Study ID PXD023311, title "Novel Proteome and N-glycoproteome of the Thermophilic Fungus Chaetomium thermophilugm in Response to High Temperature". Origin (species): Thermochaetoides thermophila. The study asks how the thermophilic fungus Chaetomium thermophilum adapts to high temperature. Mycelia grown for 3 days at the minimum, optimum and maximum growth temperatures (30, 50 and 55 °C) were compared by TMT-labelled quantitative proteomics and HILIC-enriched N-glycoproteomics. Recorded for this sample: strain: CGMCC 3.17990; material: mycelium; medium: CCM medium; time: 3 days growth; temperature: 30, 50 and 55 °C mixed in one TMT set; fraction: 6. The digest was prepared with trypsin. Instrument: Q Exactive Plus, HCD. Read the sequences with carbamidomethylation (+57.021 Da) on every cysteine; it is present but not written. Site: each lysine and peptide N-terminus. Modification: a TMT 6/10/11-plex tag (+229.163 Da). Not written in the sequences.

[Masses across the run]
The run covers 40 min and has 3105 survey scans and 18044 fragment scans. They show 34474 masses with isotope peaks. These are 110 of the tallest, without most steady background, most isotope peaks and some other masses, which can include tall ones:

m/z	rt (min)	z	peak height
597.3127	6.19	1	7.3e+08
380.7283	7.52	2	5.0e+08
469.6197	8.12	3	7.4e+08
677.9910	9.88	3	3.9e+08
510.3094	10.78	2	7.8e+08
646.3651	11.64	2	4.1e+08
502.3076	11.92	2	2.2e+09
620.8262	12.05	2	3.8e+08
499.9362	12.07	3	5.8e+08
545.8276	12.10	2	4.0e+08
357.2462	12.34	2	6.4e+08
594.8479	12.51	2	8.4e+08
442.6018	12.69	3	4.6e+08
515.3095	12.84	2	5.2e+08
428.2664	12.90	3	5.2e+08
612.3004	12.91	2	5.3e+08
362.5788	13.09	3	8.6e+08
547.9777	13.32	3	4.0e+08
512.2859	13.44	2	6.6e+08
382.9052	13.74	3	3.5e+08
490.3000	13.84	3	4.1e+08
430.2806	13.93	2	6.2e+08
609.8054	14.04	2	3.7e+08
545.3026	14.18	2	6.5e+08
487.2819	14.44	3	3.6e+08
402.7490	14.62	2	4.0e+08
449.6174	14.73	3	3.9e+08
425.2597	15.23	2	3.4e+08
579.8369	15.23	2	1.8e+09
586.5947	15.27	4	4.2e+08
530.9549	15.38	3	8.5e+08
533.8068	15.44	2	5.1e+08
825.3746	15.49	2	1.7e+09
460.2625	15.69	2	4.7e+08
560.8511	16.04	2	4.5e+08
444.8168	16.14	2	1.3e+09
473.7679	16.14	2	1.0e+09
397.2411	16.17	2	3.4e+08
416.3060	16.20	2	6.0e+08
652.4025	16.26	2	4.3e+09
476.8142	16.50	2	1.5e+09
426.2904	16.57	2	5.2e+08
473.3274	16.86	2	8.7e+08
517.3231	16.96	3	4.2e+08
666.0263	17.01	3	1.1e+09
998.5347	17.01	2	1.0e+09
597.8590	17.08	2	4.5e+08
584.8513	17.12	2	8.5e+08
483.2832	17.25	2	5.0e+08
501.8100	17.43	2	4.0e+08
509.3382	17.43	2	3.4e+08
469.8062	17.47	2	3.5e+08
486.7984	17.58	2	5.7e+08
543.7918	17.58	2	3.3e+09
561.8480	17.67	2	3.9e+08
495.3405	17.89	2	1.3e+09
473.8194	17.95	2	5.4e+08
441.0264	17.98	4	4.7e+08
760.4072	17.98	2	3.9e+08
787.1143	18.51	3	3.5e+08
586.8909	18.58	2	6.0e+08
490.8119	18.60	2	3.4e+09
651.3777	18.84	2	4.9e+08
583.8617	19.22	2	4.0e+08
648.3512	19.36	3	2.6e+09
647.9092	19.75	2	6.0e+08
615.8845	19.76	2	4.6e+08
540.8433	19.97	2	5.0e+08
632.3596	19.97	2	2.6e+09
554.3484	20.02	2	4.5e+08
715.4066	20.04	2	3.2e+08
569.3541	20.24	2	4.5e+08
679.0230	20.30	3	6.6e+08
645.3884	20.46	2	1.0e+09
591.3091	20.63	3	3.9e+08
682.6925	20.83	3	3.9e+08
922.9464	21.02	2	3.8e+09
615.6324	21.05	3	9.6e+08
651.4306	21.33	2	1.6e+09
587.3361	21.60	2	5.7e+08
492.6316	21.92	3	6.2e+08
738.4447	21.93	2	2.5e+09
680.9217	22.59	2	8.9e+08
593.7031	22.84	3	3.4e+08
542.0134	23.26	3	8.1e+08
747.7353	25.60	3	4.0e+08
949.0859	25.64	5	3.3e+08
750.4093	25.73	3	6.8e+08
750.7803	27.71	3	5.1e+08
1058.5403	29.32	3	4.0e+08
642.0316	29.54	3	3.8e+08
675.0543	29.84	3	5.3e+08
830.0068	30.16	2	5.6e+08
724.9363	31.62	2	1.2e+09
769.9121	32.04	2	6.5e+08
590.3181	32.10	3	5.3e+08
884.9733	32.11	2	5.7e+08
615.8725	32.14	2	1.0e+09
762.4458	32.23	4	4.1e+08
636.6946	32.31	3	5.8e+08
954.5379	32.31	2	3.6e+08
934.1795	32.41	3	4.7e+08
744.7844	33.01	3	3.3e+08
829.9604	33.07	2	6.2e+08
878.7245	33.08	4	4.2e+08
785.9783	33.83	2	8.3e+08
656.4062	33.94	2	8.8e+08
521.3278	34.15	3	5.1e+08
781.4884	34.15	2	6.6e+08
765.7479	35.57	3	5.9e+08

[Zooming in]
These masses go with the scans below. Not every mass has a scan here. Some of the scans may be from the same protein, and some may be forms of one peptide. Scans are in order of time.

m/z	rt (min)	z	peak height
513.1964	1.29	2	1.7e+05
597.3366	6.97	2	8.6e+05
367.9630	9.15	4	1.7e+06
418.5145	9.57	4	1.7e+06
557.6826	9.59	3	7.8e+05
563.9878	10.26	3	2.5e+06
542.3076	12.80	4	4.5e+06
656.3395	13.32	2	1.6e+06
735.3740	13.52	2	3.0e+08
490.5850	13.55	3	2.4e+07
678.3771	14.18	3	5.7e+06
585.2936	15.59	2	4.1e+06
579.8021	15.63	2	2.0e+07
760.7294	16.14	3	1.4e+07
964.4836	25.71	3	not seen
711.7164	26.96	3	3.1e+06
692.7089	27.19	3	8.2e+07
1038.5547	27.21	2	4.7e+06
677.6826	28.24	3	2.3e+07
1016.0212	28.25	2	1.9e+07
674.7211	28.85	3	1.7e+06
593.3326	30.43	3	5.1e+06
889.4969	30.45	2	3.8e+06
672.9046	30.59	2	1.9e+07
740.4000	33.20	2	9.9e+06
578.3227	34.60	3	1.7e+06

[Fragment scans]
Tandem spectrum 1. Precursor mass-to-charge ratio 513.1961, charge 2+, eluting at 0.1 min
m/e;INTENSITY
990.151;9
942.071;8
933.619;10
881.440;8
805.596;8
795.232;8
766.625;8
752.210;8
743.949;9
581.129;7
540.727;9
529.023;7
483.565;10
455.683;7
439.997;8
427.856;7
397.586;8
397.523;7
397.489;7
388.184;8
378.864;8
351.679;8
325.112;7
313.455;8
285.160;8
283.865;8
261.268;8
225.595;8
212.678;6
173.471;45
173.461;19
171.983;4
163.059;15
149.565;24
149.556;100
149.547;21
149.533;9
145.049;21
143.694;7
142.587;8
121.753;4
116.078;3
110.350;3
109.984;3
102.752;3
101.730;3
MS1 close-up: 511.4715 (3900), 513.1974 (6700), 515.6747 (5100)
Peak assignments: no assignments
Rank 1: unknown

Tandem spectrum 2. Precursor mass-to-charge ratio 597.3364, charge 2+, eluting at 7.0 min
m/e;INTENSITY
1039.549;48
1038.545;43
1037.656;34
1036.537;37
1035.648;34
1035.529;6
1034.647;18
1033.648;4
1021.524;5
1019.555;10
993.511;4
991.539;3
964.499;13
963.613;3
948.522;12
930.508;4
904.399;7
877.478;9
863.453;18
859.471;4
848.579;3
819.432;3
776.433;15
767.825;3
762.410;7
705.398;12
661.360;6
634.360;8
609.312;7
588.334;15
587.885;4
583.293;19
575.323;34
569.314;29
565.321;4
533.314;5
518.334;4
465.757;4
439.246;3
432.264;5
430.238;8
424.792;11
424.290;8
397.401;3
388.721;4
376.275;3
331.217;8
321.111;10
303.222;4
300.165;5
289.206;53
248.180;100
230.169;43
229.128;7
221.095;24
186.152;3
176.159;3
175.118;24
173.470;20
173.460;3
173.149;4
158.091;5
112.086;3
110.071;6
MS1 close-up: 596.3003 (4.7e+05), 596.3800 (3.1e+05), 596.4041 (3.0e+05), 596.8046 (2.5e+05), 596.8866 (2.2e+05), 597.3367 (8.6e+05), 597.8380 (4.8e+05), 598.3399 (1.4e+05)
Peak assignments: 112.09 [imm. R-NH3] | 158.09 [y1-NH3] | 175.12 [y1] | 229.13 [y2-NH3] | 230.17 [tag ion] | 300.17 [y3-NH3] | 303.22 [a1] | 331.22 [b1] | 432.26 [b2] | 533.31 [b3] | 588.33 [parent-H2O++] | 634.36 [b4] | 661.36 [y7] | 705.40 [b5] | 762.41 [y8] | 776.43 [b6] | 859.47 [b7-H2O] | 863.45 [y9] | 877.48 [b7] | 930.51 [b8-H2O] | 948.52 [b8] | 1019.56 [b9]
Rank 1: TTTTAATAAR (confidence 99%)
From: AAA+ ATPase domain-containing protein (CTHT_0069740, G0SHE5, Chaetomium thermophilum)

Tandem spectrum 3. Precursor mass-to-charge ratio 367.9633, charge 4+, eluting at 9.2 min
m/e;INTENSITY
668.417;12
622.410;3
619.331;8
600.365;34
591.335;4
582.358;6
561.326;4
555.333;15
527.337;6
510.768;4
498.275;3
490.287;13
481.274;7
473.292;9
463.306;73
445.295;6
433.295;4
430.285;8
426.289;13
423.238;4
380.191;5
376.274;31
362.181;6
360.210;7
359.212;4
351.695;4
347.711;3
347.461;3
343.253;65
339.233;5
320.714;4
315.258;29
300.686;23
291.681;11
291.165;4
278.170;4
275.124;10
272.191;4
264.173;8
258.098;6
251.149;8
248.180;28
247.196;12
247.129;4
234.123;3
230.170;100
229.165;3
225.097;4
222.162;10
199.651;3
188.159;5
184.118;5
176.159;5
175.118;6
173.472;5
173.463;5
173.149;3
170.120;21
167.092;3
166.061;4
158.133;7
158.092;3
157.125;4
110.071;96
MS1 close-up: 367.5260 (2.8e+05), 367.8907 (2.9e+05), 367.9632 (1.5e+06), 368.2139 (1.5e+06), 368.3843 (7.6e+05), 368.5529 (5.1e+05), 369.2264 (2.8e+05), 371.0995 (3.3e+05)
Peak assignments: 110.07 [imm. H] | 225.10 [internal HS] | 230.17 [tag ion] | 247.13 [internal HH-CO] | 251.15 [internal LH] | 275.12 [internal HH] | 291.68 [y3-H2O++] | 300.69 [y3++] | 315.26 [a1] | 343.25 [b1] | 360.21 [y4-H2O++] | 362.18 [internal ELH-H2O] | 376.27 [y1] | 380.19 [internal ELH] | 426.29 [b2-CH4SO] | 445.30 [y2-H2O] | 463.31 [y2] | 481.27 [y6-H2O++] | 490.29 [b2] | 555.33 [b3-CH4SO] | 582.36 [y3-H2O] | 591.34 [a3] | 600.37 [y3] | 619.33 [b3] | 668.42 [b4-CH4SO]
Rank 1: IM[Oxidation]ELHHSK (confidence 99%)
From: Superoxide dismutase (CTHT_0019550, G0S339, Chaetomium thermophilum)

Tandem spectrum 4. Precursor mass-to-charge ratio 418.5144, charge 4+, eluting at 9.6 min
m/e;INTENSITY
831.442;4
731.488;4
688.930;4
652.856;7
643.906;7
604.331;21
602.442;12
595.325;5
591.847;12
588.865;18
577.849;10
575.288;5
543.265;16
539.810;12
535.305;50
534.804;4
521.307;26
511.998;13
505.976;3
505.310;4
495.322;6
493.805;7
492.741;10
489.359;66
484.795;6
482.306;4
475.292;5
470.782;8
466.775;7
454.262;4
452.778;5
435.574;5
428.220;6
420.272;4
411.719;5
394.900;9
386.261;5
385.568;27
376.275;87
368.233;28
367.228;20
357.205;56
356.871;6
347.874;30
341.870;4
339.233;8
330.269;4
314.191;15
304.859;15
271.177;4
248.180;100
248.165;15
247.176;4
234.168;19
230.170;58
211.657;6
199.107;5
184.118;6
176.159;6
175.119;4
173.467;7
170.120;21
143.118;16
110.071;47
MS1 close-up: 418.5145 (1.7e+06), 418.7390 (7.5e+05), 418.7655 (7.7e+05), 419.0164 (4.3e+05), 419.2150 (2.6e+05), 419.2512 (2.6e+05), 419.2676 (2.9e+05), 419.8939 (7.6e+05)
Peak assignments: 110.07 [imm. H] | 184.12 [b1++] | 230.17 [tag ion] | 271.18 [b3+++] | 314.19 [b4+++] | 339.23 [a1] | 357.21 [b5+++] | 367.23 [b1] | 376.28 [y1] | 394.90 [b6+++] | 470.78 [b4++] | 489.36 [y2] | 535.31 [b5++] | 591.85 [b6++] | 602.44 [y3] | 643.91 [y7-H2O++] | 731.49 [y4]
Rank 1: HKSEEILK (confidence 85%)
From: Putative cytoplasm protein (CTHT_0039900, G0S8P8, Chaetomium thermophilum)

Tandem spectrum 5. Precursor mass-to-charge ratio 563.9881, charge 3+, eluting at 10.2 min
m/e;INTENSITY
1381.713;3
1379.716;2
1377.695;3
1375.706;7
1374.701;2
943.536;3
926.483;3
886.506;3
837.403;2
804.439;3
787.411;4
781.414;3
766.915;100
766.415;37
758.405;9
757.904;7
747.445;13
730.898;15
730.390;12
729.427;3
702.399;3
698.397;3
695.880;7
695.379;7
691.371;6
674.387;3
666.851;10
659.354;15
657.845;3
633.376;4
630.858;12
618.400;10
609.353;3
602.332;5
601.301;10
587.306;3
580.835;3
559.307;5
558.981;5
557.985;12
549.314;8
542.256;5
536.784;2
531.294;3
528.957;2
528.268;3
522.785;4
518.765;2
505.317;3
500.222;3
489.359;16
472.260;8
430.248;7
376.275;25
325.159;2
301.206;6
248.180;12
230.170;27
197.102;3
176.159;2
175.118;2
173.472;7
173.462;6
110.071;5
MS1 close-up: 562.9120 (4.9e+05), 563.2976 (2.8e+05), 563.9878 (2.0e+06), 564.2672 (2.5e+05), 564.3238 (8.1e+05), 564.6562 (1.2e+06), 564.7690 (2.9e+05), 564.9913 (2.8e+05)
Peak assignments: 230.17 [tag ion] | 301.21 [b1] | 376.28 [y1] | 430.25 [b2] | 472.26 [b8++] | 489.36 [y2] | 528.27 [b9-NH3++] | 531.29 [b3] | 536.78 [b9++] | 557.99 [parent-H2O+++] | 601.30 [b10++] | 602.33 [b4] | 618.40 [y3] | 630.86 [y10++] | 657.85 [b11++] | 659.35 [b5] | 695.38 [y11++] | 695.88 [y11++ iso1] | 702.40 [a6] | 729.43 [y4-H2O] | 730.39 [b6] | 747.45 [y4] | 787.41 [b7] | 926.48 [b8-NH3] | 943.54 [y6-NH3]
Rank 1: AETAGAGREEIK (confidence 99%)
From: B30.2/SPRY domain-containing protein (CTHT_0038150, G0S8A7, Chaetomium thermophilum)

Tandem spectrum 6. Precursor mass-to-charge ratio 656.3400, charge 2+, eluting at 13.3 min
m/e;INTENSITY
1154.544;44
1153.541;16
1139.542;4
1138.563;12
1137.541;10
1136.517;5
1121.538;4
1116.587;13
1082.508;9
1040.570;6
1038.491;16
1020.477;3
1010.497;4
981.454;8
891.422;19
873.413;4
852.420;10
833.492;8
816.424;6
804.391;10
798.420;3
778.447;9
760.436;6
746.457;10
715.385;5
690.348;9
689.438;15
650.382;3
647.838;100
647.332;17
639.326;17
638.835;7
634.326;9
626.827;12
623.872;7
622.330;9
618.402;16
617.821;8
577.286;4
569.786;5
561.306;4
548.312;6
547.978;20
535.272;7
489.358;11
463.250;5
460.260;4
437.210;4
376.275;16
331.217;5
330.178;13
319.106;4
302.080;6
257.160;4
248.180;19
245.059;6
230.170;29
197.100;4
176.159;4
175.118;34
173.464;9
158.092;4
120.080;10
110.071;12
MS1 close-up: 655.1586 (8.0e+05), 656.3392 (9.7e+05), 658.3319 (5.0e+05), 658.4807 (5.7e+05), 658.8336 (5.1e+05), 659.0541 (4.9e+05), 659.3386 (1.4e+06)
Peak assignments: 120.08 [imm. F] | 158.09 [y1-NH3] | 175.12 [y1] | 230.17 [tag ion] | 257.16 [y2-NH3] | 331.22 [b1] | 460.26 [b2] | 561.31 [b3] | 622.33 [y5] | 647.33 [parent-H2O++] | 690.35 [b4] | 804.39 [b5] | 852.42 [y7] | 873.41 [b6-H2O] | 891.42 [b6] | 981.45 [y8] | 1010.50 [a7] | 1020.48 [b7-H2O] | 1038.49 [b7]
Rank 1: TETENSFVR (confidence 99%)
From: Cytochrome c oxidase subunit 13, mitochondrial (CTHT_0011870, G0S103, Chaetomium thermophilum)

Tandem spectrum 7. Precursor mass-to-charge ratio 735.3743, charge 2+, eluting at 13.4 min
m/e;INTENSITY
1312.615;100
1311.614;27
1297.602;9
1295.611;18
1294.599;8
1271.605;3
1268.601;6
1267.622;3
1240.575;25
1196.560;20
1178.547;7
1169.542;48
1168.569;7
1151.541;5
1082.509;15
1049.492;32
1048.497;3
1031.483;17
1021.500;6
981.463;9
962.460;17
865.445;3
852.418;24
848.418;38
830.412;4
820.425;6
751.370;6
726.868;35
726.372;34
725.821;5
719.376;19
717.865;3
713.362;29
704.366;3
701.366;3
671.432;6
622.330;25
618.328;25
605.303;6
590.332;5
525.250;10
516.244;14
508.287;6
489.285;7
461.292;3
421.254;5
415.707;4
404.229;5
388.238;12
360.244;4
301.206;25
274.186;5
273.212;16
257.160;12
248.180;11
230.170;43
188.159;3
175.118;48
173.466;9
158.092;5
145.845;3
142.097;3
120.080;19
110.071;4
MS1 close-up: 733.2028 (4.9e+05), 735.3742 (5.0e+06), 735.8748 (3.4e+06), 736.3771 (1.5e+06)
Compared with scan 6, the neutral mass is about 158.07 Da heavier. Recurring here: scan 6's y1, y5, y7 and y8. Shifted by that mass: that scan's b1 to 489.29 (b3 here), b2 to 618.33 (b4 here), b3 to 719.38 (b5 here), b4 to 848.42 (b6 here), b5 to 962.46 (b7 here).
Peak assignments: 120.08 [imm. F] | 158.09 [y1-NH3] | 175.12 [y1] | 230.17 [tag ion] | 257.16 [y2-NH3] | 273.21 [a1] | 274.19 [y2] | 301.21 [b1] | 360.24 [a2] | 388.24 [b2] | 404.23 [y3-NH3] | 421.25 [y3] | 461.29 [a3] | 489.29 [b3] | 508.29 [y4] | 590.33 [a4] | 605.30 [y5-NH3] | 618.33 [b4] | 622.33 [y5] | 701.37 [b5-H2O] | 719.38 [b5] | 726.37 [parent-H2O++] | 726.87 [parent-H2O++ iso1] | 751.37 [y6] | 820.43 [a6] | 830.41 [b6-H2O] | 848.42 [b6] | 852.42 [y7] | 962.46 [b7] | 981.46 [y8] | 1021.50 [a8] | 1031.48 [b8-H2O] | 1049.49 [b8] | 1082.51 [y9] | 1168.57 [a9] | 1169.54 [y10] | 1178.55 [b9-H2O] | 1196.56 [b9]
Rank 1: ASTETENSFVR (confidence 99%)
From: Cytochrome c oxidase subunit 13, mitochondrial (CTHT_0011870, G0S103, Chaetomium thermophilum)

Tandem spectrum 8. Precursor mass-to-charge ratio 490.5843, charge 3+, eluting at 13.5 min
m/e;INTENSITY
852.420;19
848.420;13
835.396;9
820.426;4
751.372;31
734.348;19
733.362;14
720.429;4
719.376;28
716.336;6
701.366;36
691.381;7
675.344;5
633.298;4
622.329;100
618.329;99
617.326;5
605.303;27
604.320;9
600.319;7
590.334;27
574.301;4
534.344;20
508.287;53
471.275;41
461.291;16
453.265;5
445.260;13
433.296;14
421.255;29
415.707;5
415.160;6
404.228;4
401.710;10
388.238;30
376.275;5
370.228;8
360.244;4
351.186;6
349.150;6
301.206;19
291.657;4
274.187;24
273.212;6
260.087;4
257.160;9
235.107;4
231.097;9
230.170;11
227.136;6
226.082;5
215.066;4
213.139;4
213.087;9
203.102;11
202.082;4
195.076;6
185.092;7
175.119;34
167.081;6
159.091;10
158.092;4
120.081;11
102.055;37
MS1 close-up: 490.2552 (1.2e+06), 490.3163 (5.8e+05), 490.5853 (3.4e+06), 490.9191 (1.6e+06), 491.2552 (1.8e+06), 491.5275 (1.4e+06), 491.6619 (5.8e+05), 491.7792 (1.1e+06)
The same neutral mass as scan 7, in a different charge state and at about the same time. Shared peaks include scan 7's b6, y1, y2, y3, y4, y5, y6 and y7.
Peak assignments: 102.06 [imm. E] | 120.08 [imm. F] | 158.09 [y1-NH3] | 175.12 [y1] | 202.08 [internal NS] | 203.10 [internal TE-CO] | 213.09 [internal TE-H2O] | 230.17 [tag ion] | 231.10 [internal TE] | 235.11 [internal SF] | 257.16 [y2-NH3] | 273.21 [a1] | 274.19 [y2] | 301.21 [b1] | 349.15 [internal NSF] | 360.24 [a2] | 370.23 [b2-H2O] | 388.24 [b2] | 404.23 [y3-NH3] | 421.26 [y3] | 461.29 [a3] | 471.28 [b3-H2O] | 508.29 [y4] | 590.33 [a4] | 600.32 [b4-H2O] | 604.32 [y5-H2O] | 605.30 [y5-NH3] | 618.33 [b4] | 622.33 [y5] | 691.38 [a5] | 701.37 [b5-H2O] | 719.38 [b5] | 733.36 [y6-H2O] | 734.35 [y6-NH3] | 751.37 [y6] | 820.43 [a6] | 835.40 [y7-NH3] | 848.42 [b6] | 852.42 [y7]
Rank 1: ASTETENSFVR (confidence 99%)
From: Cytochrome c oxidase subunit 13, mitochondrial (CTHT_0011870, G0S103, Chaetomium thermophilum)

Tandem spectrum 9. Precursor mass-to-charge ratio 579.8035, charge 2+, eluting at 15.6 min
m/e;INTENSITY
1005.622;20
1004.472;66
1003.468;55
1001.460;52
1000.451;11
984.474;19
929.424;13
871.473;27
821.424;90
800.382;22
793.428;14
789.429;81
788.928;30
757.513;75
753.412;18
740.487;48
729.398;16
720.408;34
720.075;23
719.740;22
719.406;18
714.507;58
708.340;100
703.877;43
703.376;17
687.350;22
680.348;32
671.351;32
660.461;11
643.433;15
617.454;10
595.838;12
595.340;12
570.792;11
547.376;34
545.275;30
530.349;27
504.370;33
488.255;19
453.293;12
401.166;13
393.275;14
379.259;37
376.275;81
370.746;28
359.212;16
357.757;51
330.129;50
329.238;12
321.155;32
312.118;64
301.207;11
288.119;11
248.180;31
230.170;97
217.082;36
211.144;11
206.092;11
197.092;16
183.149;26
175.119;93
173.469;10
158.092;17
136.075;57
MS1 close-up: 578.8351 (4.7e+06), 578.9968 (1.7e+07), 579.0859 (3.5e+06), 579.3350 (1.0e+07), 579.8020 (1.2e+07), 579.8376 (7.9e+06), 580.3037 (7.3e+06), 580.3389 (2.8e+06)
Peak assignments: 136.08 [imm. Y] | 158.09 [y1-NH3] | 175.12 [y1] | 230.17 [tag ion] | 321.16 [y2-NH3] | 359.21 [b1] | 488.26 [b2] | 545.28 [b3] | 570.79 [parent-H2O++] | 671.35 [y5] | 680.35 [a4] | 708.34 [b4] | 793.43 [a5] | 821.42 [b5]
Rank 1: EEGYLYR (confidence 99%)
From: Large ribosomal subunit protein mL40 (CTHT_0031280, G0S4K0, Chaetomium thermophilum)

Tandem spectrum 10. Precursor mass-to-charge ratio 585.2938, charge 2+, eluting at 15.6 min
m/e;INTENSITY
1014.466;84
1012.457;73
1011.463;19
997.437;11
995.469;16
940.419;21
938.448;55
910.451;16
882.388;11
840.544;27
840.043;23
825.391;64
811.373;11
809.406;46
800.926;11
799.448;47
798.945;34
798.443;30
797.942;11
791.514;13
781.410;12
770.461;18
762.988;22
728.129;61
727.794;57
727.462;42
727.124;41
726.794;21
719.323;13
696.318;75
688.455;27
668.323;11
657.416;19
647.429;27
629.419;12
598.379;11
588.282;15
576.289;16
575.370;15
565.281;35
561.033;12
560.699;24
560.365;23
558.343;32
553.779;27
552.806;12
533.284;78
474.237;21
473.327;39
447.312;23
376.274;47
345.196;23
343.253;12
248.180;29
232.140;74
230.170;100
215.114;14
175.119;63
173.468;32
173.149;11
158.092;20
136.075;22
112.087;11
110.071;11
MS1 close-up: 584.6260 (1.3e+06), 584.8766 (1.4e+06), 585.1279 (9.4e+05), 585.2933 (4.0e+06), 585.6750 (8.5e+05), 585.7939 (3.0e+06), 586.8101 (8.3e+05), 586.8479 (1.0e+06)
Peak assignments: 112.09 [imm. R-NH3] | 136.08 [imm. Y] | 158.09 [y1-NH3] | 175.12 [y1] | 215.11 [y2-NH3] | 230.17 [tag ion] | 232.14 [y2] | 345.20 [b1] | 565.28 [b3] | 576.29 [parent-H2O++] | 588.28 [y5-NH3] | 668.32 [a4] | 696.32 [b4] | 781.41 [a5] | 809.41 [b5] | 825.39 [y7] | 910.45 [a6] | 938.45 [b6] | 995.47 [b7]
Rank 1: DGYMIEGR (confidence 99%)
From: Mitochondrial division protein 1 (CTHT_0034530, G0S6D5, Chaetomium thermophilum)

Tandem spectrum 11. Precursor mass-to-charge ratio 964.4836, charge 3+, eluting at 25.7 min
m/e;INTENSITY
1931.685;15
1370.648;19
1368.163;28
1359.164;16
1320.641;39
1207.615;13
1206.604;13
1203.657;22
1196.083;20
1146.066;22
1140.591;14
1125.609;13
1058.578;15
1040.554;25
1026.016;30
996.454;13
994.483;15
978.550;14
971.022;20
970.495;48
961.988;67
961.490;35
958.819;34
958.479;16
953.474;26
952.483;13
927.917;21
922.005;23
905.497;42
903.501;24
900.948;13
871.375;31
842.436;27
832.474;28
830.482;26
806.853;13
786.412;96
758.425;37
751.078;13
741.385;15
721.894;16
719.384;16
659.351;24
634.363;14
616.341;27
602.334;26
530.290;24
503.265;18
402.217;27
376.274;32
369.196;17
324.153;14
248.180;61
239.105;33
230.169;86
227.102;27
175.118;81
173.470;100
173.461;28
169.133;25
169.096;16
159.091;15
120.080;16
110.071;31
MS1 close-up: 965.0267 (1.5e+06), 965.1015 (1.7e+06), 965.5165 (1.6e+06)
Peak assignments: 120.08 [imm. F] | 159.09 [imm. W] | 175.12 [y1] | 230.17 [tag ion] | 402.22 [b2] | 503.27 [b3] | 602.33 [b4] | 616.34 [y5] | 659.35 [b5] | 721.89 [y10++] | 758.43 [b6] | 786.41 [y11++] | 842.44 [y7] | 900.95 [y13++] | 905.50 [b7] | 952.48 [y8-H2O] | 953.47 [y8-NH3] | 958.48 [parent-H2O+++] | 958.82 [parent-NH3+++] | 961.49 [b13++] | 961.99 [b13++ iso1] | 970.50 [y8] | 1320.64 [b10] | 1359.16 [b20++]
Rank 1: GDTVGVFWNN[Deamidated]EKDQPENIVDR (confidence 70%); alternatively GDTVGVFWN[Deamidated]NEKDQPENIVDR (confidence 20%)
The site of the modification is ambiguous.
From: Eukaryotic translation initiation factor 3 subunit B (PRT1, G0RXS6, Chaetomium thermophilum)

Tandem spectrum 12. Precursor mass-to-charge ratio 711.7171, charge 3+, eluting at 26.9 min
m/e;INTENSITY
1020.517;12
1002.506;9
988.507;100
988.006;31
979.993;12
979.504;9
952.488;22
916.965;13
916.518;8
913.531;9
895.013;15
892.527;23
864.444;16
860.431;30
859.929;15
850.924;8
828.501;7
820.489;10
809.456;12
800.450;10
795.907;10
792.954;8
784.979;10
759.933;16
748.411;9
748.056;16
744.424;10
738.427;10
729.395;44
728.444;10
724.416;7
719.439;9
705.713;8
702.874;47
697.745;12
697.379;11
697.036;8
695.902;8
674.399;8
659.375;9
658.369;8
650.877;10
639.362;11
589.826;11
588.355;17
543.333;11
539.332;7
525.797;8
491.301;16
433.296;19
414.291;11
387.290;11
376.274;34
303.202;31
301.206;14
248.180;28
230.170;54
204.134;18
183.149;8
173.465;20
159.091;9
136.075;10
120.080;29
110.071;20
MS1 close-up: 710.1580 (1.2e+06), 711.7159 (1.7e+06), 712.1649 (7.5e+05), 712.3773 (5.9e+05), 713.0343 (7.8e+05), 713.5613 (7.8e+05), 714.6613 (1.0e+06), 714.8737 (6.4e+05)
Peak assignments: no assignments
Rank 1: no peptide assigned

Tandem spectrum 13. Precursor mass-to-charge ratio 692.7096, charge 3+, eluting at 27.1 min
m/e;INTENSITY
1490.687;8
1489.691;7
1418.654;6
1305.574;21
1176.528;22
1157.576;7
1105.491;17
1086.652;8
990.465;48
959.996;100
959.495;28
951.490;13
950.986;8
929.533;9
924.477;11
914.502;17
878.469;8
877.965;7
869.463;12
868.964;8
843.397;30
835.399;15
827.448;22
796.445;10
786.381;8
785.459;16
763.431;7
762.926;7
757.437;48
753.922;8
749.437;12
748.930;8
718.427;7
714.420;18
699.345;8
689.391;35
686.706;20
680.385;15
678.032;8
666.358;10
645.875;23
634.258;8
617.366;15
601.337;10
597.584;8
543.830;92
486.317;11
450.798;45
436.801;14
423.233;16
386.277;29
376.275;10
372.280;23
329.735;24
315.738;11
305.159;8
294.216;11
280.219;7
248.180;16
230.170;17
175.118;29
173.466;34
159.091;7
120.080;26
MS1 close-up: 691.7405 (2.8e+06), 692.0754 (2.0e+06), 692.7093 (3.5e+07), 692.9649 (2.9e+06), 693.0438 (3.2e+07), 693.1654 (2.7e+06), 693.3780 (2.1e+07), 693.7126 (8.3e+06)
Peak assignments: 120.08 [imm. F] | 175.12 [y1] | 230.17 [tag ion] | 294.22 [b1++] | 305.16 [y2-NH3] | 329.74 [b2++] | 386.28 [b3++] | 423.23 [y3] | 450.80 [b4++] | 486.32 [b5++] | 543.83 [b6++] | 617.37 [b7++] | 645.88 [b8++] | 680.39 [b9-H2O++] | 686.71 [parent-H2O+++] | 689.39 [b9++] | 699.35 [y5] | 753.92 [b10-H2O++] | 762.93 [b10++] | 763.43 [b10++ iso1] | 786.38 [y6] | 827.45 [b11++] | 843.40 [y7] | 868.96 [b12-H2O++] | 869.46 [b12-NH3++] | 877.97 [b12++] | 878.47 [b12++ iso1] | 990.47 [y8] | 1086.65 [b6] | 1105.49 [y9] | 1176.53 [y10] | 1305.57 [y11] | 1418.65 [y12] | 1489.69 [y13] | 1490.69 [y13 iso1]
Rank 1: KAIEADFGSFETFR (confidence 99%)
From: Superoxide dismutase (CTHT_0019550, G0S339, Chaetomium thermophilum)

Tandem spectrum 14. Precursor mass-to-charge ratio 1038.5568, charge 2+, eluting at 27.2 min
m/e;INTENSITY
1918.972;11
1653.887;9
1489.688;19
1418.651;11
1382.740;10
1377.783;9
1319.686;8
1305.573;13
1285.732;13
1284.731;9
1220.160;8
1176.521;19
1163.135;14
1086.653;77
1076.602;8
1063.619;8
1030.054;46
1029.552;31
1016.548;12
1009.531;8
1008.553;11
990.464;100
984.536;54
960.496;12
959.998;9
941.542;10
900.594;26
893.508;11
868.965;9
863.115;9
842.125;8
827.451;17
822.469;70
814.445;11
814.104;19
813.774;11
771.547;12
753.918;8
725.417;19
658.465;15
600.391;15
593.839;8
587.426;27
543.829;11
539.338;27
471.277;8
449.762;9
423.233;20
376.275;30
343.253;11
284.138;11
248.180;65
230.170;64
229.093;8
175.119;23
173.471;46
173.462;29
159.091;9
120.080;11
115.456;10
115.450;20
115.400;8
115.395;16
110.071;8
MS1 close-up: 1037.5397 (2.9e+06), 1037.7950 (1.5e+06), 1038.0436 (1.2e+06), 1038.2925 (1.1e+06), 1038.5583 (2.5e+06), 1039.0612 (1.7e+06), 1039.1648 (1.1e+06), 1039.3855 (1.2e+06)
Same neutral mass as scan 13, in a different charge state and at about the same time. Shared peaks include that scan's b11++, y1, y3, y8, y10, y11, y12 and y13.
Peak assignments: 120.08 [imm. F] | 175.12 [y1] | 230.17 [tag ion] | 423.23 [y3] | 587.43 [b1] | 658.47 [b2] | 753.92 [b10-H2O++] | 771.55 [b3] | 827.45 [b11++] | 868.97 [b12-H2O++] | 900.59 [b4] | 990.46 [y8] | 1029.55 [parent-H2O++] | 1030.05 [parent-NH3++] | 1086.65 [b6] | 1176.52 [y10] | 1305.57 [y11] | 1377.78 [b9] | 1418.65 [y12] | 1489.69 [y13] | 1653.89 [b11]
Rank 1: KAIEADFGSFETFR (confidence 99%)
From: Superoxide dismutase (CTHT_0019550, G0S339, Chaetomium thermophilum)

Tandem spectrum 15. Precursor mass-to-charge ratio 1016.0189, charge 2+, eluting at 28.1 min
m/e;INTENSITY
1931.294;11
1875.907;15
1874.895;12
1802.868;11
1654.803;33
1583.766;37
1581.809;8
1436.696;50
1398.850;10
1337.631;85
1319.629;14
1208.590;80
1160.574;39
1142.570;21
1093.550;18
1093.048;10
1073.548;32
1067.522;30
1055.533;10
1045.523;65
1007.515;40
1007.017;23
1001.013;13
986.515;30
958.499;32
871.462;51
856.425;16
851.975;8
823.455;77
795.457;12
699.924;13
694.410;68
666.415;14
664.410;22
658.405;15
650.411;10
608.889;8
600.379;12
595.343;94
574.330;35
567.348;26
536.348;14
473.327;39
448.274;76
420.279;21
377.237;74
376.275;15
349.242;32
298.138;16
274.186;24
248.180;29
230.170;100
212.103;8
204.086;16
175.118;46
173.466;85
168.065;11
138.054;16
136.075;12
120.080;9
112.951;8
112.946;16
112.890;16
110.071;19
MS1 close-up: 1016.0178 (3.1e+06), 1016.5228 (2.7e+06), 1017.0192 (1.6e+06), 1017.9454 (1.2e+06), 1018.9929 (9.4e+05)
Peak assignments: 120.08 [imm. F] | 136.08 [imm. Y] | 175.12 [y1] | 230.17 [tag ion] | 274.19 [y2] | 298.14 [internal PAE] | 349.24 [a1] | 377.24 [b1] | 420.28 [a2] | 448.27 [b2] | 567.35 [a3] | 574.33 [y6] | 595.34 [b3] | 666.42 [a4] | 694.41 [b4] | 795.46 [a5] | 823.46 [b5] | 871.46 [y9] | 958.50 [y10] | 986.52 [b6] | 1007.02 [parent-H2O++] | 1007.52 [parent-NH3++] | 1045.52 [y11] | 1055.53 [b7-H2O] | 1073.55 [b7] | 1142.57 [b8-H2O] | 1160.57 [b8] | 1208.59 [y12] | 1319.63 [y13-H2O] | 1337.63 [y13] | 1436.70 [y14] | 1583.77 [y15] | 1654.80 [y16]
Rank 1: FAFVEYSSPAEASAAVR (confidence 99%)
From: Eukaryotic translation initiation factor 3 subunit B (PRT1, G0RXS6, Chaetomium thermophilum)

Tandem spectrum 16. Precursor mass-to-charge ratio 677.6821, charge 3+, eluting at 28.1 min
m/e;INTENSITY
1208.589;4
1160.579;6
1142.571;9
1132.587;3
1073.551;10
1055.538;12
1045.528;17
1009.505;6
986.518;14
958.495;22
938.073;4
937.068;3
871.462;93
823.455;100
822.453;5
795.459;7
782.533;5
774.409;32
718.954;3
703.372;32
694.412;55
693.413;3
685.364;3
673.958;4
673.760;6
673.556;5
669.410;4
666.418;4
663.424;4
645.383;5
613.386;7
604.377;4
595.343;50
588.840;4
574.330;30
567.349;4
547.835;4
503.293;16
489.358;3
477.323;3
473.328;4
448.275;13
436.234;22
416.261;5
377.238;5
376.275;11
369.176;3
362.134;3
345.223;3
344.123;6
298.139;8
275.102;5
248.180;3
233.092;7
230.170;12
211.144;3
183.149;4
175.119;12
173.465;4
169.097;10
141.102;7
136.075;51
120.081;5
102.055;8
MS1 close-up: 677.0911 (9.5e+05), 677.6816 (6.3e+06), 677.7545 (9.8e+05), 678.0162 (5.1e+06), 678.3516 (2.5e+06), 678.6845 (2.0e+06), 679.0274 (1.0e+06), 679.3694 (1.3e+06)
The same neutral mass as scan 15, at another charge and at about the same time. Recurring here: that scan's b7, b8, y1, y6, y9, y10, y11 and y12.
Peak assignments: 102.06 [imm. E] | 120.08 [imm. F] | 136.08 [imm. Y] | 141.10 [internal PA-CO] | 169.10 [internal PA] | 175.12 [y1] | 230.17 [tag ion] | 298.14 [internal PAE] | 345.22 [y3] | 369.18 [internal PAEA] | 377.24 [b1] | 416.26 [y4] | 436.23 [y9++] | 448.28 [b2] | 503.29 [y5] | 567.35 [a3] | 574.33 [y6] | 595.34 [b3] | 666.42 [a4] | 685.36 [y7-H2O] | 694.41 [b4] | 703.37 [y7] | 774.41 [y8] | 795.46 [a5] | 823.46 [b5] | 871.46 [y9] | 958.50 [y10] | 986.52 [b6] | 1045.53 [y11] | 1055.54 [b7-H2O] | 1073.55 [b7] | 1132.59 [a8] | 1142.57 [b8-H2O] | 1160.58 [b8] | 1208.59 [y12]
Rank 1: FAFVEYSSPAEASAAVR (confidence 99%)
From: Eukaryotic translation initiation factor 3 subunit B (PRT1, G0RXS6, Chaetomium thermophilum)

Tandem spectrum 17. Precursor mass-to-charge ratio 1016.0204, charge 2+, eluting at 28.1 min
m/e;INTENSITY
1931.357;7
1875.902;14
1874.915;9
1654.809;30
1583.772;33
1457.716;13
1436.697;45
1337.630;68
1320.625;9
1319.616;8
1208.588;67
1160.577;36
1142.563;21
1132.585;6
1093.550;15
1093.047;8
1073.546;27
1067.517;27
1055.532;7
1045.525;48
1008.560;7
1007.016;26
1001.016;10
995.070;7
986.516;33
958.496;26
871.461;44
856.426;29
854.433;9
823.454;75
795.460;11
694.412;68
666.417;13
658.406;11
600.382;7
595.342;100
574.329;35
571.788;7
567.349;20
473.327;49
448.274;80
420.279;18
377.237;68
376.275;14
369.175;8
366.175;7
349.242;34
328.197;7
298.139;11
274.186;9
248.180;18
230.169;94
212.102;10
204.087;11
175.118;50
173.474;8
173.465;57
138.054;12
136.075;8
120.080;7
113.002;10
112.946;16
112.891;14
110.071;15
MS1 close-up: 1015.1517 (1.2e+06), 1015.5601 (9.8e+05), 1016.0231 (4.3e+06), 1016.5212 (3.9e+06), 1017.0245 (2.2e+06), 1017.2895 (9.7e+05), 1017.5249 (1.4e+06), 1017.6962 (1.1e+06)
Same neutral mass as scan 16, at another charge and at about the same time. Recurring here: that scan's b7, b8, y1, y6, y9, y10, y11 and y12.
Peak assignments: 120.08 [imm. F] | 136.08 [imm. Y] | 175.12 [y1] | 230.17 [tag ion] | 274.19 [y2] | 298.14 [internal PAE] | 328.20 [y3-NH3] | 349.24 [a1] | 369.18 [internal PAEA] | 377.24 [b1] | 420.28 [a2] | 448.27 [b2] | 567.35 [a3] | 574.33 [y6] | 595.34 [b3] | 666.42 [a4] | 694.41 [b4] | 795.46 [a5] | 823.45 [b5] | 854.43 [y9-NH3] | 871.46 [y9] | 958.50 [y10] | 986.52 [b6] | 1007.02 [parent-H2O++] | 1045.53 [y11] | 1055.53 [b7-H2O] | 1073.55 [b7] | 1132.59 [a8] | 1142.56 [b8-H2O] | 1160.58 [b8] | 1208.59 [y12] | 1319.62 [y13-H2O] | 1320.63 [y13-H2O iso1] | 1337.63 [y13] | 1436.70 [y14] | 1457.72 [b11] | 1583.77 [y15] | 1654.81 [y16]
Rank 1: FAFVEYSSPAEASAAVR (confidence 99%)
From: Eukaryotic translation initiation factor 3 subunit B (PRT1, G0RXS6, Chaetomium thermophilum)

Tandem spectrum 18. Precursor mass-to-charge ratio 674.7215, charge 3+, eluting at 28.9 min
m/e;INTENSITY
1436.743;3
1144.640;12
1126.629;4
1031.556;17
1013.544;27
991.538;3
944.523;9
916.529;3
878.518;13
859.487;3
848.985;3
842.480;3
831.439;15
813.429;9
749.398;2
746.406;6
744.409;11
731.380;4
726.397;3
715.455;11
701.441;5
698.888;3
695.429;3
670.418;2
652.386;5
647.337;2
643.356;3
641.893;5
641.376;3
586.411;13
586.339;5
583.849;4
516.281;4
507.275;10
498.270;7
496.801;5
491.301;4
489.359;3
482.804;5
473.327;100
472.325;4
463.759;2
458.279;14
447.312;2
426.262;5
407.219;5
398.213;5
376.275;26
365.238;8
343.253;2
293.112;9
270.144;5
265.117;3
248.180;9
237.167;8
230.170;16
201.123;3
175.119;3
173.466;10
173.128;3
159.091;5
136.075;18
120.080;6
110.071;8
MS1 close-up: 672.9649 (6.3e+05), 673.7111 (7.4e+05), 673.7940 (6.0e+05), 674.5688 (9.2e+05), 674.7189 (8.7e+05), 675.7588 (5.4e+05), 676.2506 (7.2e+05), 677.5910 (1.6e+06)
Peak assignments: 136.08 [imm. Y] | 173.13 [internal SI-CO] | 201.12 [internal SI] | 230.17 [tag ion] | 237.17 [y2++] | 265.12 [internal YE-CO] | 293.11 [internal YE] | 343.25 [b1] | 376.28 [y1] | 458.28 [b2] | 473.33 [y2] | 586.34 [b3] | 586.41 [y3] | 643.36 [b4] | 715.46 [y4] | 726.40 [b5-H2O] | 744.41 [b5] | 813.43 [b6-H2O] | 831.44 [b6] | 878.52 [y5] | 916.53 [a7] | 944.52 [b7] | 1013.54 [b8-H2O] | 1031.56 [b8] | 1126.63 [b9-H2O] | 1144.64 [b9] | 1436.74 [b11]
Rank 1: LN[Deamidated]QGTSISIYELPK (confidence 99%)
From: Eukaryotic translation initiation factor 3 subunit B (PRT1, G0RXS6, Chaetomium thermophilum)

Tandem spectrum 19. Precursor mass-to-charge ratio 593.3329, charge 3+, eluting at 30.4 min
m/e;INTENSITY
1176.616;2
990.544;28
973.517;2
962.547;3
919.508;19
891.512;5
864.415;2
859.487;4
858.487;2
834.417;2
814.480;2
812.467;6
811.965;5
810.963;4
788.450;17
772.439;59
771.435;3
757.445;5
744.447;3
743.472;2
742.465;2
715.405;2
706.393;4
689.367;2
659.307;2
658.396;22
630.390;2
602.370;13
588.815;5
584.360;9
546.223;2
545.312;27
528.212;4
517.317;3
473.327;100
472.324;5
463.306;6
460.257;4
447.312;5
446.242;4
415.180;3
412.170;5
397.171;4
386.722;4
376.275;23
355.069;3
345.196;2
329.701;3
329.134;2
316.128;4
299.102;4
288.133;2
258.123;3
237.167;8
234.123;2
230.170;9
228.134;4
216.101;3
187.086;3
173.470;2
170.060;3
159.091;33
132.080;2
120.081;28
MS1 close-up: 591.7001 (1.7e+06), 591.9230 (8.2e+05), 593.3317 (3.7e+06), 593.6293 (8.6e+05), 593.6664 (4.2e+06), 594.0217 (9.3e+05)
Peak assignments: 120.08 [imm. F] | 159.09 [imm. W] | 228.13 [internal IN] | 230.17 [tag ion] | 237.17 [y2++] | 258.12 [internal AW] | 288.13 [internal WE-CO] | 316.13 [internal WE] | 345.20 [b1] | 376.28 [y1] | 446.24 [b2] | 473.33 [y2] | 517.32 [a3] | 545.31 [b3] | 584.36 [y3-H2O] | 602.37 [y3] | 658.40 [b4] | 744.45 [a5] | 772.44 [b5] | 788.45 [y4] | 859.49 [y5] | 891.51 [a6] | 919.51 [b6] | 962.55 [a7] | 973.52 [b7-NH3] | 990.54 [b7] | 1176.62 [b8]
Rank 1: DTVINFAWEPK (confidence 99%)
From: Eukaryotic translation initiation factor 3 subunit B (PRT1, G0RXS6, Chaetomium thermophilum)

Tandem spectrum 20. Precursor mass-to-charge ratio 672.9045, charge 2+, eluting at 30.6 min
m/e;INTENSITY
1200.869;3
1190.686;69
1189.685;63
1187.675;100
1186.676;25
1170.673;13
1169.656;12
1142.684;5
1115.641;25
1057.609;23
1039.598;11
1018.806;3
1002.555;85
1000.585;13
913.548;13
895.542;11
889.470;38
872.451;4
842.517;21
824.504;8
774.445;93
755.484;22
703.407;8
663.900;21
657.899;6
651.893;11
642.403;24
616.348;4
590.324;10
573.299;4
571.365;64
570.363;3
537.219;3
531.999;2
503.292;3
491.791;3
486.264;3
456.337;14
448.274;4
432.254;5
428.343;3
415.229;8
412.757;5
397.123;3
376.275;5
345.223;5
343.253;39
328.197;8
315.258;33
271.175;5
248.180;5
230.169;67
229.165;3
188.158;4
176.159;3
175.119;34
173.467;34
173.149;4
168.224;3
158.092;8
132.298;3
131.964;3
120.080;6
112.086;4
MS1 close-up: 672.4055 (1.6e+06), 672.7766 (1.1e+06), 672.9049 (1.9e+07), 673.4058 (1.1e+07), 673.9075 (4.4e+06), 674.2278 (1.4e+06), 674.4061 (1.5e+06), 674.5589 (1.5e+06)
Peak assignments: 112.09 [imm. R-NH3] | 158.09 [y1-NH3] | 175.12 [y1] | 230.17 [tag ion] | 271.18 [y2-NH3] | 315.26 [a1] | 328.20 [y3-NH3] | 343.25 [b1] | 345.22 [y3] | 415.23 [y4-NH3] | 428.34 [a2] | 432.25 [y4] | 456.34 [b2] | 486.26 [y5-NH3] | 503.29 [y5] | 571.37 [b3] | 573.30 [y6-NH3] | 590.32 [y6] | 642.40 [b4] | 663.90 [parent-H2O++] | 703.41 [y7] | 755.48 [b5] | 774.45 [y8] | 824.50 [b6-H2O] | 842.52 [b6] | 872.45 [y9-NH3] | 889.47 [y9] | 895.54 [b7-H2O] | 913.55 [b7] | 1000.59 [b8] | 1002.56 [y10] | 1039.60 [b9-H2O] | 1057.61 [b9]
Rank 1: ILDALSASGLR (confidence 99%)
From: tRNA (guanine(26)-N(2))-dimethyltransferase (CTHT_0038300, G0S8J4, Chaetomium thermophilum)

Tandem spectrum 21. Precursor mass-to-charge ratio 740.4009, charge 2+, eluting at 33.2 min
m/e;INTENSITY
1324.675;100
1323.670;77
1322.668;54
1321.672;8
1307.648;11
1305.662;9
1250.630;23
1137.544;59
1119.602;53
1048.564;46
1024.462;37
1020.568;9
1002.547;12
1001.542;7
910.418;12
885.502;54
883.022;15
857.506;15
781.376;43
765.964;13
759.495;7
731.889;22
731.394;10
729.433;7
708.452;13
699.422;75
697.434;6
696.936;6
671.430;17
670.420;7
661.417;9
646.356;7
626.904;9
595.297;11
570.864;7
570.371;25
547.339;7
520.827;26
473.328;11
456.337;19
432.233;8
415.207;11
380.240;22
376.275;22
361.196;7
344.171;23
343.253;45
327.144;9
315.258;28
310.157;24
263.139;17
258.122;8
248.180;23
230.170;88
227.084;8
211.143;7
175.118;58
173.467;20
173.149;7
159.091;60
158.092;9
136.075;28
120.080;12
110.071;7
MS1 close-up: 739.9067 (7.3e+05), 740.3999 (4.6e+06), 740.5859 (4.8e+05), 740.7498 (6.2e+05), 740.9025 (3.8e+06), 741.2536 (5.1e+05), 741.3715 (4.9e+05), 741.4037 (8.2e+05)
Peak assignments: 136.08 [imm. Y] | 158.09 [y1-NH3] | 159.09 [imm. W] | 175.12 [y1] | 230.17 [tag ion] | 258.12 [internal AW] | 315.26 [a1] | 343.25 [b1] | 344.17 [y2-NH3] | 361.20 [y2] | 415.21 [y3-NH3] | 432.23 [y3] | 456.34 [b2] | 595.30 [y4] | 671.43 [a4] | 699.42 [b4] | 731.39 [parent-H2O++] | 731.89 [parent-NH3++] | 781.38 [y5] | 857.51 [a5] | 885.50 [b5] | 910.42 [y6] | 1020.57 [a6] | 1024.46 [y7] | 1048.56 [b6] | 1119.60 [b7] | 1137.54 [y8]
Rank 1: LLNEWYAWR (confidence 99%)
From: Eukaryotic translation initiation factor 3 subunit B (PRT1, G0RXS6, Chaetomium thermophilum)

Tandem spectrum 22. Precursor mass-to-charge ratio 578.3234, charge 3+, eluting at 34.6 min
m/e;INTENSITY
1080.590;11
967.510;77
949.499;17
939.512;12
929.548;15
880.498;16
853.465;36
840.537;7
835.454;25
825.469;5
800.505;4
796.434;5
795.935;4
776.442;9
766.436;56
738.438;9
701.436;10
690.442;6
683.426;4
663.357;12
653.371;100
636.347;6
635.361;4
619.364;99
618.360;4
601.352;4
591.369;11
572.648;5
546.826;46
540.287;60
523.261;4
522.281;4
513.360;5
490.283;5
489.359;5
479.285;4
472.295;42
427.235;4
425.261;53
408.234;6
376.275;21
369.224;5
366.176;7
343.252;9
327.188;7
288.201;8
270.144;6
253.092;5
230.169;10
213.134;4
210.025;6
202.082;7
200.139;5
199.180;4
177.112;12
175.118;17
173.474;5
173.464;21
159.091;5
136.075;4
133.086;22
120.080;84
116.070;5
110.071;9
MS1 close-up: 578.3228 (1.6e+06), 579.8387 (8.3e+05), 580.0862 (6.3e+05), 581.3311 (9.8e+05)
Peak assignments: 110.07 [imm. H] | 120.08 [imm. F] | 175.12 [y1] | 202.08 [internal SN] | 213.13 [y3++] | 230.17 [tag ion] | 253.09 [internal DH] | 288.20 [y2] | 327.19 [y5++] | 343.25 [b1] | 366.18 [internal IDH] | 408.23 [y3-NH3] | 425.26 [y3] | 472.30 [b2] | 522.28 [y4-H2O] | 523.26 [y4-NH3] | 540.29 [y4] | 572.65 [parent-NH3+++] | 591.37 [a3] | 601.35 [b3-H2O] | 619.36 [b3] | 635.36 [y5-H2O] | 636.35 [y5-NH3] | 653.37 [y5] | 738.44 [a4] | 766.44 [b4] | 825.47 [a5] | 835.45 [b5-H2O] | 853.47 [b5] | 880.50 [y7] | 939.51 [a6] | 949.50 [b6-H2O] | 967.51 [b6] | 1080.59 [b7]
Rank 1: LEFFSNIIDHIR (confidence 99%)
From: AAA+ ATPase domain-containing protein (CTHT_0069740, G0SHE5, Chaetomium thermophilum)

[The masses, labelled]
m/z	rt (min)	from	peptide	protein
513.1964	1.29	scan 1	not assigned	-
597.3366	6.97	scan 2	TTTTAATAAR	AAA+ ATPase domain-containing protein (G0SHE5)
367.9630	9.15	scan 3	IM[Oxidation]ELHHSK	Superoxide dismutase (G0S339)
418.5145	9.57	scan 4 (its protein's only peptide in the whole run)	HKSEEILK	Putative cytoplasm protein (G0S8P8) (rests on one peptide)
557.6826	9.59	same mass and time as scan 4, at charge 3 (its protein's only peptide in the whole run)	HKSEEILK	Putative cytoplasm protein (G0S8P8) (rests on one peptide)
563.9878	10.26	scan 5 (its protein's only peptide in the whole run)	AETAGAGREEIK	B30.2/SPRY domain-containing protein (G0S8A7) (rests on one peptide)
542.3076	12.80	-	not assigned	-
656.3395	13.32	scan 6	TETENSFVR	Cytochrome c oxidase subunit 13, mitochondrial (G0S103)
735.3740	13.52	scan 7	ASTETENSFVR	Cytochrome c oxidase subunit 13, mitochondrial (G0S103)
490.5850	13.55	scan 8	ASTETENSFVR	Cytochrome c oxidase subunit 13, mitochondrial (G0S103)
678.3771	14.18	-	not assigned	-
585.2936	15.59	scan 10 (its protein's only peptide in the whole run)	DGYMIEGR	Mitochondrial division protein 1 (G0S6D5) (rests on one peptide)
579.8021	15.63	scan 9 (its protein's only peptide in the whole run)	EEGYLYR	Large ribosomal subunit protein mL40 (G0S4K0) (rests on one peptide)
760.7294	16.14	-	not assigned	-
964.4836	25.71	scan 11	GDTVGVFWNN[Deamidated]EKDQPENIVDR (site uncertain)	PRT1
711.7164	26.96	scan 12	not assigned	-
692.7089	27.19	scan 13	KAIEADFGSFETFR	Superoxide dismutase (G0S339)
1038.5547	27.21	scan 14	KAIEADFGSFETFR	Superoxide dismutase (G0S339)
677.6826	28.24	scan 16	FAFVEYSSPAEASAAVR	PRT1
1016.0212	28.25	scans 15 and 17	FAFVEYSSPAEASAAVR	PRT1
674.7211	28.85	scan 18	LN[Deamidated]QGTSISIYELPK	PRT1
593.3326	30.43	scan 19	DTVINFAWEPK	PRT1
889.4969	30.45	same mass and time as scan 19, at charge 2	DTVINFAWEPK	PRT1
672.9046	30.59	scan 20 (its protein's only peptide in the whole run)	ILDALSASGLR	tRNA (guanine(26)-N(2))-dimethyltransferase (G0S8J4) (rests on one peptide)
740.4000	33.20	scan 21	LLNEWYAWR	PRT1
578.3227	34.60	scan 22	LEFFSNIIDHIR	AAA+ ATPase domain-containing protein (G0SHE5)

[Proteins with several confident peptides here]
- Scans 2 and 22: 2 peptides of AAA+ ATPase domain-containing protein (CTHT_0069740, G0SHE5, Chaetomium thermophilum). These scans cover residues 1071-1082 and 1345-1354 of its 1852 residues.
- Scans 3, 13 and 14: 2 peptides of Superoxide dismutase (CTHT_0019550, G0S339, Chaetomium thermophilum). These scans cover residues 52-59 and 128-141 of its 227 residues.
- Scans 6, 7 and 8: 2 peptides of Cytochrome c oxidase subunit 13, mitochondrial (CTHT_0011870, G0S103, Chaetomium thermophilum). These scans cover residues 27-37 of its 129 residues.
- Scans 11, 15, 16, 17, 18, 19 and 21: 5 peptides of Eukaryotic translation initiation factor 3 subunit B (PRT1, G0RXS6, Chaetomium thermophilum). These scans cover residues 92-108, 176-196, 329-342, 463-473 and 681-689 of its 746 residues.